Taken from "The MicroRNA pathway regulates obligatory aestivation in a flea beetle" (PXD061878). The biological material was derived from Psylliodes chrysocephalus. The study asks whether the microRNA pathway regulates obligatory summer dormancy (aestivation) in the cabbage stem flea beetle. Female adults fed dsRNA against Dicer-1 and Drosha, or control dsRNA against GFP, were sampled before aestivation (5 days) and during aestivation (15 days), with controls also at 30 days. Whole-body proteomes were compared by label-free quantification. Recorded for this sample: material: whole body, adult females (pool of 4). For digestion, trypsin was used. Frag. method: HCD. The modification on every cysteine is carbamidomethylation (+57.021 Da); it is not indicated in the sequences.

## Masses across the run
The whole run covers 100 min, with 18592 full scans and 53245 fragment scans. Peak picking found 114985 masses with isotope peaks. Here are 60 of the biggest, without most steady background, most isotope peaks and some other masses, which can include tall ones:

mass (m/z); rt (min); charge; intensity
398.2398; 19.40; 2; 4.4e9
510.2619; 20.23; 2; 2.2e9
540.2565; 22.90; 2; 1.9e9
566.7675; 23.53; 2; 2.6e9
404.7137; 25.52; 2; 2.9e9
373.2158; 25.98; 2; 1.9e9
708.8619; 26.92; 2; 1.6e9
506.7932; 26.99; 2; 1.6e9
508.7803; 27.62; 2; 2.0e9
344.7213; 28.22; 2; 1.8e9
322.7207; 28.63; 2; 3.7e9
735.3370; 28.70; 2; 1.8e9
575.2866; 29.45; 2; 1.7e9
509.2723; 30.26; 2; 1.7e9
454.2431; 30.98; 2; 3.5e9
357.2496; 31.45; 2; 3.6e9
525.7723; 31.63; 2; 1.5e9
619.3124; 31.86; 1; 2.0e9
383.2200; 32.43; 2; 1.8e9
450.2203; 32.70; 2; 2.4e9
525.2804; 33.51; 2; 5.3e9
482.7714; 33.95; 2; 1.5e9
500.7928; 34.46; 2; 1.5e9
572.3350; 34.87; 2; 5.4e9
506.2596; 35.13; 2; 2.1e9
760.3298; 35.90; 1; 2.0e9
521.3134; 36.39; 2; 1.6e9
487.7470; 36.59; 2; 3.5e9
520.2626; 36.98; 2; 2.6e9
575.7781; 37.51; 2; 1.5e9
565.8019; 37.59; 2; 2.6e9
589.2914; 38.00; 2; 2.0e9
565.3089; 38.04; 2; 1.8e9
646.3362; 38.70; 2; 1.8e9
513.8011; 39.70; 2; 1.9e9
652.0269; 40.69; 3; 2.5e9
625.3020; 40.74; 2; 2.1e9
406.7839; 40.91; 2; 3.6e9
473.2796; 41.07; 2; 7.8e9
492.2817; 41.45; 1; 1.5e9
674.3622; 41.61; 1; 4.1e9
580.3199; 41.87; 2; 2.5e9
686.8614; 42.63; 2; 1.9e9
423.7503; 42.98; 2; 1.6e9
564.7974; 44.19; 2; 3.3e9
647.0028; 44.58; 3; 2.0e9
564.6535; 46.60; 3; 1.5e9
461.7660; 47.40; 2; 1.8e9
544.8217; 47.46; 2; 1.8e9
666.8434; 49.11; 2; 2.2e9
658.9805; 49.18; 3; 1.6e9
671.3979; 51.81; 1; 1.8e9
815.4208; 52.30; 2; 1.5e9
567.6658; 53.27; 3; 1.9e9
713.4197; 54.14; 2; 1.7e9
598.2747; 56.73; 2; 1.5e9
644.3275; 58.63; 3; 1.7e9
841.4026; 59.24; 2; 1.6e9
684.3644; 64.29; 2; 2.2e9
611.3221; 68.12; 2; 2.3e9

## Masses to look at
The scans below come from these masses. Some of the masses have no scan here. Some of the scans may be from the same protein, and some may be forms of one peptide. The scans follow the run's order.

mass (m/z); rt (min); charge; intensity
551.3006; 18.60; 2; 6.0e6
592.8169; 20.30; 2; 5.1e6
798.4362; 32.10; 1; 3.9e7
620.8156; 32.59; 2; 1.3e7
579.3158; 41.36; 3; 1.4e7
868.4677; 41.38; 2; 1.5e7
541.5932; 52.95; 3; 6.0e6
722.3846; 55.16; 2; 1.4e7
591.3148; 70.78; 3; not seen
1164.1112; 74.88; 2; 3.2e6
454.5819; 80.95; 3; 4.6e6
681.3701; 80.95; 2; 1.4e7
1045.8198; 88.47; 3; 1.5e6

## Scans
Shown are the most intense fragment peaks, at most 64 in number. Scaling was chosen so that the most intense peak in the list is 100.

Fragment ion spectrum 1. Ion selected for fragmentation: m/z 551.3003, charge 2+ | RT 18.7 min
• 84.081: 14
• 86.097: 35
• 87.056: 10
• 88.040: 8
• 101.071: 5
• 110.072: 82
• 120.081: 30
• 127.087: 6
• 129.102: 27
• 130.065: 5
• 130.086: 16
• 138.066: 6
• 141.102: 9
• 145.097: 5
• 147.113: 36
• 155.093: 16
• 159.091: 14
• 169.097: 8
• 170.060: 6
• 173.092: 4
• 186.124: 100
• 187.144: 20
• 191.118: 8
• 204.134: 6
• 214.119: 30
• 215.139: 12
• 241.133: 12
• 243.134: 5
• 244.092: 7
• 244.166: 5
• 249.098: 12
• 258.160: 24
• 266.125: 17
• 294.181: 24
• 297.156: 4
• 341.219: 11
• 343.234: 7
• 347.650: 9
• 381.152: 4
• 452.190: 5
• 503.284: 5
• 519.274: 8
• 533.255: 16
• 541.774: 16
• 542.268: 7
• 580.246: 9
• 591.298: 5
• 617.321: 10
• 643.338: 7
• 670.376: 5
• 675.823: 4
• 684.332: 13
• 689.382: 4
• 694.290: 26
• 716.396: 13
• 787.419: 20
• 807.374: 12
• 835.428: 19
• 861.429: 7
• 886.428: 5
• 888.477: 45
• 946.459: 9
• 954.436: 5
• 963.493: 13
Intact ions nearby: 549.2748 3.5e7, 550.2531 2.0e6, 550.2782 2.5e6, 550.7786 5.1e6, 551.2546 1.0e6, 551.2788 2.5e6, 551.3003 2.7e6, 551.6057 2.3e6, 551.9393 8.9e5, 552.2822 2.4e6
Possible sequences:
- NVTAVNENIK | almost certain, 99%
Protein: Cytochrome P450 (PSYICH_LOCUS5579, A0A9P0CUL1)
Marked peaks:
a2	186.124
y8	888.477
y1	147.113
imm. L/I	86.097
b2	214.119
y1-H2O	129.102
y7	787.419
y1-NH3	130.086
imm. K-NH3	84.081
y6	716.396
y5	617.321
a1	87.056
y4	503.284
b3-H2O	297.156
Probably co-isolated: HQDAQNLFK/2 at m/z 550.78, with b2 266.125, y2 294.181, b3 381.152, b4 452.190, b5 580.246, b6 694.290, b7 807.374, y7 835.428, b8 954.436, y8 963.493

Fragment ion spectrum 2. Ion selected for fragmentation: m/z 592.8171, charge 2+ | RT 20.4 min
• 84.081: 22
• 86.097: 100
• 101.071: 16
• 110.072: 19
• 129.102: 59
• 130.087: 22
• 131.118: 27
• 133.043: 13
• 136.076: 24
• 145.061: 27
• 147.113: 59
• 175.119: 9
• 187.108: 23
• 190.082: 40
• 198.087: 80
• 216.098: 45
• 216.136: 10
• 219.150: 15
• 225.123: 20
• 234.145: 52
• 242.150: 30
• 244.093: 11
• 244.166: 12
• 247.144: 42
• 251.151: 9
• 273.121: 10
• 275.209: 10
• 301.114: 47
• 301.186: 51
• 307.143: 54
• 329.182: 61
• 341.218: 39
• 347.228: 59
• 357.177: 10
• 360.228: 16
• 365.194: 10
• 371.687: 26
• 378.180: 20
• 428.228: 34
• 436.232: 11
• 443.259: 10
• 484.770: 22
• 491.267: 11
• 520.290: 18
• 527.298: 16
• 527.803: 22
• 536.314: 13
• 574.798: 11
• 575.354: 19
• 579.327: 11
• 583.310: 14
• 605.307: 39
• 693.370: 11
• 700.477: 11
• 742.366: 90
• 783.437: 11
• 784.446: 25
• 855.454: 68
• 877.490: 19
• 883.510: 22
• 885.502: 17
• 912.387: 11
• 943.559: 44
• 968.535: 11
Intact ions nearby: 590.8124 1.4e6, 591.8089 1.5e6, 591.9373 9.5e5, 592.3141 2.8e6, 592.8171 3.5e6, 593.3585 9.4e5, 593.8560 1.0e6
Possible sequences:
- GSAIIHNLACK with an M+1 precursor | almost certain, 99%
Protein: PPPDE domain-containing protein (PSYICH_LOCUS9879, A0A9P0GHG8)
Marked peaks:
imm. L/I	86.097
y6	742.366
b3-H2O	198.087
y7	855.454
b4	329.182
y1-H2O	129.102
y1	147.113
y2	307.143
a4	301.186
b3	216.098
y5	605.307
y7++	428.228
b2	145.061
y6++	371.687
y8++	484.770
y1-NH3	130.087
imm. K-NH3	84.081
y3	378.180
b9	877.490
imm. H	110.072
y9++	520.290
precursor-H2O++	583.310
imm. C(cam)	133.043
y8	968.535
y4	491.267
int. HNLA	436.232
b6	579.327
b7	693.370
int. IHN	365.194
int. IH	251.151

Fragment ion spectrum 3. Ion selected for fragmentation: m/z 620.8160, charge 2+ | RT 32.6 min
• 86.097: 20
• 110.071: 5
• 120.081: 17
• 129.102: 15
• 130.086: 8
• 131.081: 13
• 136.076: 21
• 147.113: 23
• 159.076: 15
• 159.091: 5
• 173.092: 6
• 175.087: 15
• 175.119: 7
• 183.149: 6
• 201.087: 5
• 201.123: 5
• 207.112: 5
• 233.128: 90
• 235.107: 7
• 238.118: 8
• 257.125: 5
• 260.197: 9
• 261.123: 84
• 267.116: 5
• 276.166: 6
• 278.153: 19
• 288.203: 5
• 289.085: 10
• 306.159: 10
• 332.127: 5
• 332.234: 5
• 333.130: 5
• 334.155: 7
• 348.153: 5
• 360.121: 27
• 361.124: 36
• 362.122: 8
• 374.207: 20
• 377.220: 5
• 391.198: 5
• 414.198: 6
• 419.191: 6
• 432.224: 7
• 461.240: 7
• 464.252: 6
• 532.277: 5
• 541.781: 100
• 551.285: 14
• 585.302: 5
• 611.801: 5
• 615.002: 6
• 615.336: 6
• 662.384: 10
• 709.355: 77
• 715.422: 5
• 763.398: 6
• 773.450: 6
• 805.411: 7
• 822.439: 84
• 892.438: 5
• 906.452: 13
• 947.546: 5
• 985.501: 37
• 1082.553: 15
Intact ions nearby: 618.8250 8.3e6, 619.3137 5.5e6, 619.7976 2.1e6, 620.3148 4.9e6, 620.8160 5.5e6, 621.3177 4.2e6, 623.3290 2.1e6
Possible sequences:
- ASPYLSASSVMK | almost certain, 99%
Protein: Cytochrome P450 (PSYICH_LOCUS5579, A0A9P0CUL1)
Marked peaks:
y10++	541.781
y8	822.439
y2-NH3	261.123
y7	709.355
y9	985.501
y1	147.113
imm. Y	136.076
int. PYL	374.207
imm. L/I	86.097
y2	278.153
y10	1082.553
b2	159.076
y1-H2O	129.102
y5	551.285
a2	131.081
b3-H2O	238.118
y1-NH3	130.086
int. SPYL	461.240
y8-NH3	805.411
b4	419.191
y4	464.252
b5	532.277
a4	391.198
y11++	585.302
int. SPY	348.153
int. LS	201.123
y3	377.220

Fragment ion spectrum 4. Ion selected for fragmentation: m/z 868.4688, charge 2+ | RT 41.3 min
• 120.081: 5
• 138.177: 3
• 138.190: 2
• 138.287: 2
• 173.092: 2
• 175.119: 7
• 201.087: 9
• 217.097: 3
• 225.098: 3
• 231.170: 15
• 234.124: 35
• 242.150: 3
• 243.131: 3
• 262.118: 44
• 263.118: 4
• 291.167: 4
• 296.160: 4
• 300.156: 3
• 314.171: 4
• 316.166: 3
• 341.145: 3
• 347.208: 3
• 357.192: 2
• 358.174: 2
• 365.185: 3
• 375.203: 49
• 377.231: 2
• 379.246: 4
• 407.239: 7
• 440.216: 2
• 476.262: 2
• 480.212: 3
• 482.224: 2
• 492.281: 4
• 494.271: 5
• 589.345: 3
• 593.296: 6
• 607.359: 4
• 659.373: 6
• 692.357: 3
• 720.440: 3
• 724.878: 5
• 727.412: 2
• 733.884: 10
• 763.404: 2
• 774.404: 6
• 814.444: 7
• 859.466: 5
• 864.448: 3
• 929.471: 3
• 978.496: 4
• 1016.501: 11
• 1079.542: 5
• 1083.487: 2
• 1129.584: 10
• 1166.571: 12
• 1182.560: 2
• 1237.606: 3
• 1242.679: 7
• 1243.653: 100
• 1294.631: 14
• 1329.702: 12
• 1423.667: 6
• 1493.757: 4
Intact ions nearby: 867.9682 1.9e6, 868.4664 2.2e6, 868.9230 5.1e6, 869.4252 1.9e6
Possible sequences:
- VAVHSLLSDSPVLQDR | almost certain, 99%
Protein: PPPDE domain-containing protein (PSYICH_LOCUS9879, A0A9P0GHG8)
Marked peaks:
y12	1329.702
y9	1016.501
y13++	733.884
y10	1129.584
y7	814.444
y1	175.119
y11	1242.679
b4	407.239
y14-H2O++	774.404
b5	494.271
precursor-H2O++	859.466
y13-H2O++	724.878
a4	379.246
b6	607.359
b6-H2O	589.345
b7	720.440
y8	929.471
y6	727.412
b5-H2O	476.262
Probably co-isolated: EALEGASTNTAVLDSMK/2 at m/z 868.92, with b2 201.087, b3 314.171, y3 365.185, y4 480.212, y5 593.296, y7 763.404, y8 864.448, y9 978.496, y10 1079.542, y11 1166.571, y12 1237.606, y13 1294.631, y14 1423.667

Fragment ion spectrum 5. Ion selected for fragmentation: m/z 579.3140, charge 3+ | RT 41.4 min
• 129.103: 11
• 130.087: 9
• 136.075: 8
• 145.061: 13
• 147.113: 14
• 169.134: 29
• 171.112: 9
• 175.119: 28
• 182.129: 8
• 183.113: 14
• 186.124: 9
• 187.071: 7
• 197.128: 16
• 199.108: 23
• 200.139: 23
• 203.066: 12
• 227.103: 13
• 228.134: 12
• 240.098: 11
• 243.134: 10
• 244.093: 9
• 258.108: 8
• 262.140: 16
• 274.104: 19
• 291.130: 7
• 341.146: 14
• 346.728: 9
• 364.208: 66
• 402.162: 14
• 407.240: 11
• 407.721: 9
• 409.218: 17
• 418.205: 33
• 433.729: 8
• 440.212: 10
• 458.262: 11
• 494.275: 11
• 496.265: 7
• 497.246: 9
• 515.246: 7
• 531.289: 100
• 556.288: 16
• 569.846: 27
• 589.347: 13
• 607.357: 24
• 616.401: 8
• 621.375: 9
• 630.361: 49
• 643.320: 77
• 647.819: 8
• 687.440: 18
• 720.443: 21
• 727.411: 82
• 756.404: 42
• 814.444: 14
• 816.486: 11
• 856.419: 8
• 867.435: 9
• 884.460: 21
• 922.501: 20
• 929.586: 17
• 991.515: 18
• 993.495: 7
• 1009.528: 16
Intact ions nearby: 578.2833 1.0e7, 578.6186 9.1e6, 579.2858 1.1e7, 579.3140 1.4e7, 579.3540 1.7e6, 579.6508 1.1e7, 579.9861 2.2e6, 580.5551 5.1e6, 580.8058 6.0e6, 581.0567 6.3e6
Same neutral mass as scan 4, in a different charge state and at about the same time. The peaks in common include that scan's b4, b5, b6, b7, y1, y6 and y7.
Possible sequences:
- VAVHSLLSDSPVLQDR | almost certain, 99%
Protein: PPPDE domain-containing protein (PSYICH_LOCUS9879, A0A9P0GHG8)
Marked peaks:
y4	531.289
y6	727.411
y6++	364.208
y5	630.361
y3	418.205
int. PV-CO	169.134
y1	175.119
b6	607.357
b7	720.443
b9	922.501
b10-H2O	991.515
y10-H2O++	556.288
b10	1009.528
int. PV	197.128
y7	814.444
b6-H2O	589.347
int. SD	203.066
b5	494.275
b4	407.240
b2	171.112
y7++	407.721
int. QD	244.093
b10-H2O++	496.265
Probably co-isolated: SGEQLSFSFR/2 at m/z 579.28, with b2 145.061, b3 274.104, b4 402.162, y3 409.218, b5 515.246, y5 643.320, y6 756.404, y7 884.460

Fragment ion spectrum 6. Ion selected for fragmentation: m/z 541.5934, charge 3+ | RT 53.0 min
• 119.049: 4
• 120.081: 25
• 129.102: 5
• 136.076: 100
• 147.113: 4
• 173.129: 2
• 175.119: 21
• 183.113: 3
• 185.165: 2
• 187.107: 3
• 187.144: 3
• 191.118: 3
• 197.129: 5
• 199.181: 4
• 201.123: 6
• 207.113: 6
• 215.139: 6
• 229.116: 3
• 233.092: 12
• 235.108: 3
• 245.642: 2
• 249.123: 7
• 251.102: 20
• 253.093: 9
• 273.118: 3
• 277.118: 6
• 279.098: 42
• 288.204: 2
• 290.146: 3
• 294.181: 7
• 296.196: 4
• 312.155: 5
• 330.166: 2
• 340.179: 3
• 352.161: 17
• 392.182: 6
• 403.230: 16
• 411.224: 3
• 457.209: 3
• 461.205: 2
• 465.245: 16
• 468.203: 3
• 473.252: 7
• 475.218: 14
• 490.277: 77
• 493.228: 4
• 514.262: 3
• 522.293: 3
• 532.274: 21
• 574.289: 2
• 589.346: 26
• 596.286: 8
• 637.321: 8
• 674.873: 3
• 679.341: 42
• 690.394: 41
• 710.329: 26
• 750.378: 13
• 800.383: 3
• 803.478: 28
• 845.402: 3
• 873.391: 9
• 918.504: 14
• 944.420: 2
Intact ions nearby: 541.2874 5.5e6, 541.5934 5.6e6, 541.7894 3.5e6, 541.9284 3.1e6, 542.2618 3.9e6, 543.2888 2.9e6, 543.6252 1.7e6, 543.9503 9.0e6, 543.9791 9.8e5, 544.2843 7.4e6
Possible sequences:
- DHVLMNYAFEIDR | almost certain, 99%
Protein: PPPDE domain-containing protein (PSYICH_LOCUS9879, A0A9P0GHG8)
Marked peaks:
imm. Y	136.076
y5	679.341
b6	710.329
imm. F	120.081
y1	175.119
y4	532.274
b3	352.161
b4	465.245
y3	403.230
y6	750.378
b2	253.093
b7	873.391
b5	596.286
int. FE-CO	249.123
int. ID-CO	201.123
int. FE	277.118
int. YA-CO	207.113
y2	290.146
int. ID	229.116
y2-NH3	273.118
y4-H2O	514.262
int. YA	235.108
a7	845.402

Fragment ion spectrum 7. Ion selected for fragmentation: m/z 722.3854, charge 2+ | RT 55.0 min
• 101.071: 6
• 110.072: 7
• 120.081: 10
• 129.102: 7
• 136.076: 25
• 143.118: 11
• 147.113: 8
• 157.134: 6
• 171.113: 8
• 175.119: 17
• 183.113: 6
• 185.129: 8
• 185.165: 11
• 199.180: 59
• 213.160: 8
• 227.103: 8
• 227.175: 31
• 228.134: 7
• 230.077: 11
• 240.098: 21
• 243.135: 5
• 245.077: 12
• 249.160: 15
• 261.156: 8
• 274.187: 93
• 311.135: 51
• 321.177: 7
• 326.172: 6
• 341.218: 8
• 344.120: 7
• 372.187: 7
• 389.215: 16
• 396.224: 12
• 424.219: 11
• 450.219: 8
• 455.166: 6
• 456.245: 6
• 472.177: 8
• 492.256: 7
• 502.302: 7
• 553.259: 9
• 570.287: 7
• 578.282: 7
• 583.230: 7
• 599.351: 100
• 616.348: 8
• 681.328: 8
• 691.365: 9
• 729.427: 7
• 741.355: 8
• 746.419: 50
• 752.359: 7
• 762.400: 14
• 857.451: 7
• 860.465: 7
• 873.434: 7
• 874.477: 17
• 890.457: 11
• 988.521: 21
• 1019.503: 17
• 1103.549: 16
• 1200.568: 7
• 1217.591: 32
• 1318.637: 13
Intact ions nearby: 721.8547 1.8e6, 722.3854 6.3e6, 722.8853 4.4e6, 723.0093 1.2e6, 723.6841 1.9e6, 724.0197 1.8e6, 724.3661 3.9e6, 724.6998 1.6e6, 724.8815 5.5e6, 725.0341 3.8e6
Possible sequences:
- LLNDNQFPLDVR | almost certain, 99%
Protein: PPPDE domain-containing protein (PSYICH_LOCUS9879, A0A9P0GHG8)
Marked peaks:
y5	599.351
y2	274.187
a2	199.180
y6	746.419
y10	1217.591
b2	227.175
y8	988.521
y1	175.119
y7	874.477
y3	389.215
y9	1103.549
int. ND	230.077
imm. F	120.081
b5-NH3	553.259
int. NDNQ	472.177
b3	341.218
y10-NH3	1200.568
int. LN	228.134
y3-NH3	372.187
int. NDN	344.120
b5	570.287
y7-NH3	857.451
y4	502.302
int. PLD	326.172
imm. Q	101.071
b4	456.245

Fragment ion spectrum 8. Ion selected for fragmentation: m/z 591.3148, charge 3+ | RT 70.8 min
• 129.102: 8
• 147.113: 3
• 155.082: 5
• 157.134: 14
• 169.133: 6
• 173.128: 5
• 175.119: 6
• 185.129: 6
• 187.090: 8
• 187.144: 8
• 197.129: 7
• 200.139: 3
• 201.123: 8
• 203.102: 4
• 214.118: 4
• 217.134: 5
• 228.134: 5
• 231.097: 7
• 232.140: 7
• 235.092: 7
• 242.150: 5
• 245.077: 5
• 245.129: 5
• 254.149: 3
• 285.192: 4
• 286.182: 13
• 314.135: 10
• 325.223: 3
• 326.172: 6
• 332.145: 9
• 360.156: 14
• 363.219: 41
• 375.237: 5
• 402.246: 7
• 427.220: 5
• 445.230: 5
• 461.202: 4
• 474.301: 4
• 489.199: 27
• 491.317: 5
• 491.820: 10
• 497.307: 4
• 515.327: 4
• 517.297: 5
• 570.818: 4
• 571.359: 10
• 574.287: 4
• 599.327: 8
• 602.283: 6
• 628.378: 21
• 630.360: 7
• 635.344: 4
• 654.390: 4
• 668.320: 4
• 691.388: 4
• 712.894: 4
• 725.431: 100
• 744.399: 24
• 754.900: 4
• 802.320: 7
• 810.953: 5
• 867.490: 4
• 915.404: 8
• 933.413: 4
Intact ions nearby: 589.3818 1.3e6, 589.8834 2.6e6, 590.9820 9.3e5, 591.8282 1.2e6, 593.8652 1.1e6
Possible sequences:
- TETIPFDEIPGPVSLR with an M+1 precursor | almost certain, 99%
Protein: Cytochrome P450 (PSYICH_LOCUS5579, A0A9P0CUL1)
Marked peaks:
y7	725.431
y7++	363.219
int. PFDE	489.199
y6	628.378
int. PFD	360.156
y5++	286.182
y5	571.359
b3-H2O	314.135
b3	332.145
int. SL	201.123
b8-H2O	915.404
b2	231.097
int. PV	197.129
int. PV-CO	169.133
int. PFDEI	602.283
y1	175.119
y3	375.237
int. PF-CO	217.134
int. SL-CO	173.128
int. DE	245.077
b4-H2O	427.220
int. PF	245.129
b4	445.230
int. PG	155.082
y4	474.301
b8	933.413
a2	203.102
int. GPV	254.149

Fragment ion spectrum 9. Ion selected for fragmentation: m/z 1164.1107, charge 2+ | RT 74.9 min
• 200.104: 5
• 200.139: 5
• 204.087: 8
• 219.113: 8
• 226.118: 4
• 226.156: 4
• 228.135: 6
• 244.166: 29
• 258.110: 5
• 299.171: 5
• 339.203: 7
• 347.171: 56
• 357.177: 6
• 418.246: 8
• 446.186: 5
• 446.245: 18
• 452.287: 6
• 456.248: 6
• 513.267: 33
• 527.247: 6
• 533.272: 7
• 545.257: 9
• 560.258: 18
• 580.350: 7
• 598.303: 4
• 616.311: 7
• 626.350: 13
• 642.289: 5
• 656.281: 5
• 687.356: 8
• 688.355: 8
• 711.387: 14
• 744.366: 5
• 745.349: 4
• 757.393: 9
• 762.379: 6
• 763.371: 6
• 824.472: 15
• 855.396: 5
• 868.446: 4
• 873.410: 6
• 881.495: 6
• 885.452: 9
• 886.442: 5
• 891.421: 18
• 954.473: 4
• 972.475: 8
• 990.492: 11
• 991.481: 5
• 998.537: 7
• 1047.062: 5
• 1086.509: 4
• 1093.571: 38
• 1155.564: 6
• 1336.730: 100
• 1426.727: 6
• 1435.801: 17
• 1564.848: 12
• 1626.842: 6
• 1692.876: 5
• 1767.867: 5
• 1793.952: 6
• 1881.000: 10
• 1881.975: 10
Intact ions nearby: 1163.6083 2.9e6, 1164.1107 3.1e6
Possible sequences:
- FAQVSTQEVPQLIQMIGPDPK with an M+1 precursor | almost certain, 99%
Protein: PPPDE domain-containing protein (PSYICH_LOCUS9879, A0A9P0GHG8)
Marked peaks:
y12	1336.730
b3	347.171
y5	513.267
y2	244.166
b8	891.421
b4	446.245
y13	1435.801
int. PQLIQM	711.387
y6	626.350
y14	1564.848
b9	990.492
y8	885.452
y7	757.393
a4	418.246
b9-H2O	972.475
b2	219.113
y9	998.537
b6-H2O	616.311
int. PQLIQ	580.350
b5	533.272
int. PQL	339.203
int. QV	228.135
b8-H2O	873.410
int. QEV	357.177
y4	456.248
y16	1793.952
int. PQLI	452.287
b7	762.379
b7-H2O	744.366
int. AQ	200.104
int. QE	258.110
int. QV-CO	200.139
int. AQV	299.171
int. STQE	446.186
int. PQ	226.118
b7-NH3	745.349
y2-H2O	226.156

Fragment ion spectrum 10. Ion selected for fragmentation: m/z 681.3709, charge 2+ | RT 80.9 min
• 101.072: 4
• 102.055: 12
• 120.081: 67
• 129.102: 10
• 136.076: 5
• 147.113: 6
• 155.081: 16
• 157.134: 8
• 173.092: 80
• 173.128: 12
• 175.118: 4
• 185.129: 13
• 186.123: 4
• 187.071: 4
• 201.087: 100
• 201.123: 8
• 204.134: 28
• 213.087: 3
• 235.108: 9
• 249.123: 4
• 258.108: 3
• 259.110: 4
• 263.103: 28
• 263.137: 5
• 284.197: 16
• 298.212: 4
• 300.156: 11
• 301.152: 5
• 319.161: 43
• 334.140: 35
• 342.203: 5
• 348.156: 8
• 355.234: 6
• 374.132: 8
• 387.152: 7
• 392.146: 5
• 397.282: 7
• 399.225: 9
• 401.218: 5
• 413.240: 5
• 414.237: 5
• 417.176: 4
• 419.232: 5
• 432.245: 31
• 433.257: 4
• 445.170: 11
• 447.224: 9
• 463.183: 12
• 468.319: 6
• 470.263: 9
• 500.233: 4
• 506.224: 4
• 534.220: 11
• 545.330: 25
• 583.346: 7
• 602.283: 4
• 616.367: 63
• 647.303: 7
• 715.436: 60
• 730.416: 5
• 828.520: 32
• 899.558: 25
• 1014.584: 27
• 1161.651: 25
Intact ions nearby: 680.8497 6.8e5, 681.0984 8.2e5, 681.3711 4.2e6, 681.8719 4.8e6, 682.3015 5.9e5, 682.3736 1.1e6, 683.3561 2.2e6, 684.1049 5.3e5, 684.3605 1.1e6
Possible sequences:
- AEFDALVALIDGK | almost certain, 99%
Protein: PPPDE domain-containing protein (PSYICH_LOCUS9879, A0A9P0GHG8)
Marked peaks:
b2	201.087
a2	173.092
imm. F	120.081
y6	616.367
y7	715.436
y3	319.161
int. FDA	334.140
y8	828.520
y4	432.245
int. FD	263.103
y2	204.134
y10	1014.584
y5	545.330
y9	899.558
y11	1161.651
int. ALV	284.197
int. AL	185.129
b4	463.183
imm. E	102.055
int. DAL	300.156
b4-H2O	445.170
b5	534.220
y1-H2O	129.102
int. DALV	399.225
int. FDAL	447.224
int. FD-CO	235.108
int. AL-CO	157.134
int. EFD-H2O	374.132
b3	348.156
int. LVAL	397.282
b6	647.303
y1	147.113
int. ALVA	355.234
int. ALID	413.240
y4-H2O	414.237
int. EFD	392.146
y3-H2O	301.152
int. LID	342.203
a5	506.224
int. DA	187.071
y2-H2O	186.123
int. ALI	298.212

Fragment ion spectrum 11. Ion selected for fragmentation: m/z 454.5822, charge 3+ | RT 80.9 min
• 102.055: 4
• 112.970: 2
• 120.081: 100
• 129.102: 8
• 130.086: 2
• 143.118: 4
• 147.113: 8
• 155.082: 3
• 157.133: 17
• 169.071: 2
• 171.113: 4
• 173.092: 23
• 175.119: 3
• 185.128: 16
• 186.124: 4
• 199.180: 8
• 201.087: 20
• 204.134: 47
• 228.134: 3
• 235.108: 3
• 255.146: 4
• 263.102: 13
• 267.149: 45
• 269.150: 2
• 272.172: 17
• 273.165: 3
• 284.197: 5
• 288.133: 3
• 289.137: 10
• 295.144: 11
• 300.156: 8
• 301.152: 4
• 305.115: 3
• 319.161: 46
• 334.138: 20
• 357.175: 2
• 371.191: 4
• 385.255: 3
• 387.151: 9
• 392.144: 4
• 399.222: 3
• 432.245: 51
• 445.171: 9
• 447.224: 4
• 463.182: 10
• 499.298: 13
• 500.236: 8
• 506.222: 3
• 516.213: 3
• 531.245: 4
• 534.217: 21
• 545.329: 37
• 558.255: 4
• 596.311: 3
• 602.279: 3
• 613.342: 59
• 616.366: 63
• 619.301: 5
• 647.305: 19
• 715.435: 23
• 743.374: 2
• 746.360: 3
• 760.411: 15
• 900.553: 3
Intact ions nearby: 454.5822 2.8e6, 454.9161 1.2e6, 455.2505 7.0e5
Same neutral mass as scan 10, in a different charge state and at about the same time. The peaks in common include that scan's b6, y1, y2, y3, y4, y5, y6 and y7.
Possible sequences:
- AEFDALVALIDGK | almost certain, 99%
Protein: PPPDE domain-containing protein (PSYICH_LOCUS9879, A0A9P0GHG8)
Marked peaks:
imm. F	120.081
y6	616.366
y4	432.245
y2	204.134
y3	319.161
y5	545.329
a2	173.092
y7	715.435
b5	534.217
b2	201.087
int. FDA	334.138
b6	647.305
int. AL-CO	157.133
int. AL	185.128
int. FD	263.102
b4	463.182
b4-H2O	445.171
y1	147.113
y1-H2O	129.102
int. DAL	300.156
int. ALV	284.197
imm. E	102.055
int. VA	171.113
y2-H2O	186.124
int. EFD	392.144
y3-H2O	301.152
int. VA-CO	143.118
int. FDAL	447.224
a5	506.222
int. FD-CO	235.108
b5-H2O	516.213
y5++	273.165
int. DALV	399.222
y1-NH3	130.086

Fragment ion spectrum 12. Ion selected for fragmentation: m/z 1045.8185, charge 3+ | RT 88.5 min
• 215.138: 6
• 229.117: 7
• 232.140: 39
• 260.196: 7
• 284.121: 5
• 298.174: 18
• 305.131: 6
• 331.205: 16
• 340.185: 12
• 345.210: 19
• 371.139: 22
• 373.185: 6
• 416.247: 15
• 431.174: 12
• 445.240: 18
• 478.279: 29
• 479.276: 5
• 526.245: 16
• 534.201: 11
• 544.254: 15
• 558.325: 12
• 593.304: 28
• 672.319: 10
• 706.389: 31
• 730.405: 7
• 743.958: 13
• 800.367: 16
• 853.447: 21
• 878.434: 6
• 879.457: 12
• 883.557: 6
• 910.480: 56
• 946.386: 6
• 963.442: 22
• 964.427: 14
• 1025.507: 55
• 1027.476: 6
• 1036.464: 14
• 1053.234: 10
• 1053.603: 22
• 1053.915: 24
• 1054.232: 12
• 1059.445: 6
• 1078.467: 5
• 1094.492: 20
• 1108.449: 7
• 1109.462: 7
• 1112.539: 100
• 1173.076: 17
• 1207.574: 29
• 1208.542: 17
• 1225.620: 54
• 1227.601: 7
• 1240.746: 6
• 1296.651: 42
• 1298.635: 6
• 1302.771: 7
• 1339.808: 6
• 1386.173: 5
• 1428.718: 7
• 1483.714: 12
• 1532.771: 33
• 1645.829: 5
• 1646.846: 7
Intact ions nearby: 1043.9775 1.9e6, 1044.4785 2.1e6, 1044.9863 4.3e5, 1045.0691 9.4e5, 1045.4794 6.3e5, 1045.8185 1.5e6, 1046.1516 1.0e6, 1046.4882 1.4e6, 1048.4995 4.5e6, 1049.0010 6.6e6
Possible sequences:
- ATEELQQYMIGDEGSWALSDGFLDFVGR with an M+1 precursor | almost certain, 99%
Protein: PPPDE domain-containing protein (PSYICH_LOCUS9879, A0A9P0GHG8)
Marked peaks:
y10	1112.539
y8	910.480
y9	1025.507
y11	1225.620
y12	1296.651
y2	232.140
y6	706.389
b10	1207.574
y4	478.279
y5	593.304
b8	963.442
y7	853.447
b9	1094.492
b7	800.367
y3	331.205
b5-H2O	526.245
b5	544.254
y18++	964.427
b4	431.174
b6	672.319
int. LD	229.117
y16++	878.434
b3-H2O	284.121

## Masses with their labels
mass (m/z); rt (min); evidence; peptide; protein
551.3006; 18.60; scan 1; NVTAVNENIK; Cytochrome P450 (A0A9P0CUL1)
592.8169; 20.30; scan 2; GSAIIHNLACK with an M+1 precursor; PPPDE domain-containing protein (A0A9P0GHG8)
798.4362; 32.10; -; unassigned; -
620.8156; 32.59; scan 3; ASPYLSASSVMK; Cytochrome P450 (A0A9P0CUL1)
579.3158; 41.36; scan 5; VAVHSLLSDSPVLQDR; PPPDE domain-containing protein (A0A9P0GHG8)
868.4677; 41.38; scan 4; VAVHSLLSDSPVLQDR; PPPDE domain-containing protein (A0A9P0GHG8)
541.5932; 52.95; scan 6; DHVLMNYAFEIDR; PPPDE domain-containing protein (A0A9P0GHG8)
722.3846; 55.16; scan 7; LLNDNQFPLDVR; PPPDE domain-containing protein (A0A9P0GHG8)
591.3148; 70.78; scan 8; TETIPFDEIPGPVSLR with an M+1 precursor; Cytochrome P450 (A0A9P0CUL1)
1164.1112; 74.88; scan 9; FAQVSTQEVPQLIQMIGPDPK with an M+1 precursor; PPPDE domain-containing protein (A0A9P0GHG8)
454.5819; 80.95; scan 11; AEFDALVALIDGK; PPPDE domain-containing protein (A0A9P0GHG8)
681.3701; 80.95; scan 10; AEFDALVALIDGK; PPPDE domain-containing protein (A0A9P0GHG8)
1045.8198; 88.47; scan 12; ATEELQQYMIGDEGSWALSDGFLDFVGR with an M+1 precursor; PPPDE domain-containing protein (A0A9P0GHG8)

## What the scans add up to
- Scans 1, 3 and 8: 3 peptides of Cytochrome P450 (PSYICH_LOCUS5579, A0A9P0CUL1). These scans cover residues 47-84 of its 569 residues.
- Scans 2, 4, 5, 6, 7, 9, 10, 11 and 12: 7 peptides of PPPDE domain-containing protein (PSYICH_LOCUS9879, A0A9P0GHG8). These scans cover residues 278-290, 298-337, 363-375, 423-449 and 490-510 of its 531 residues.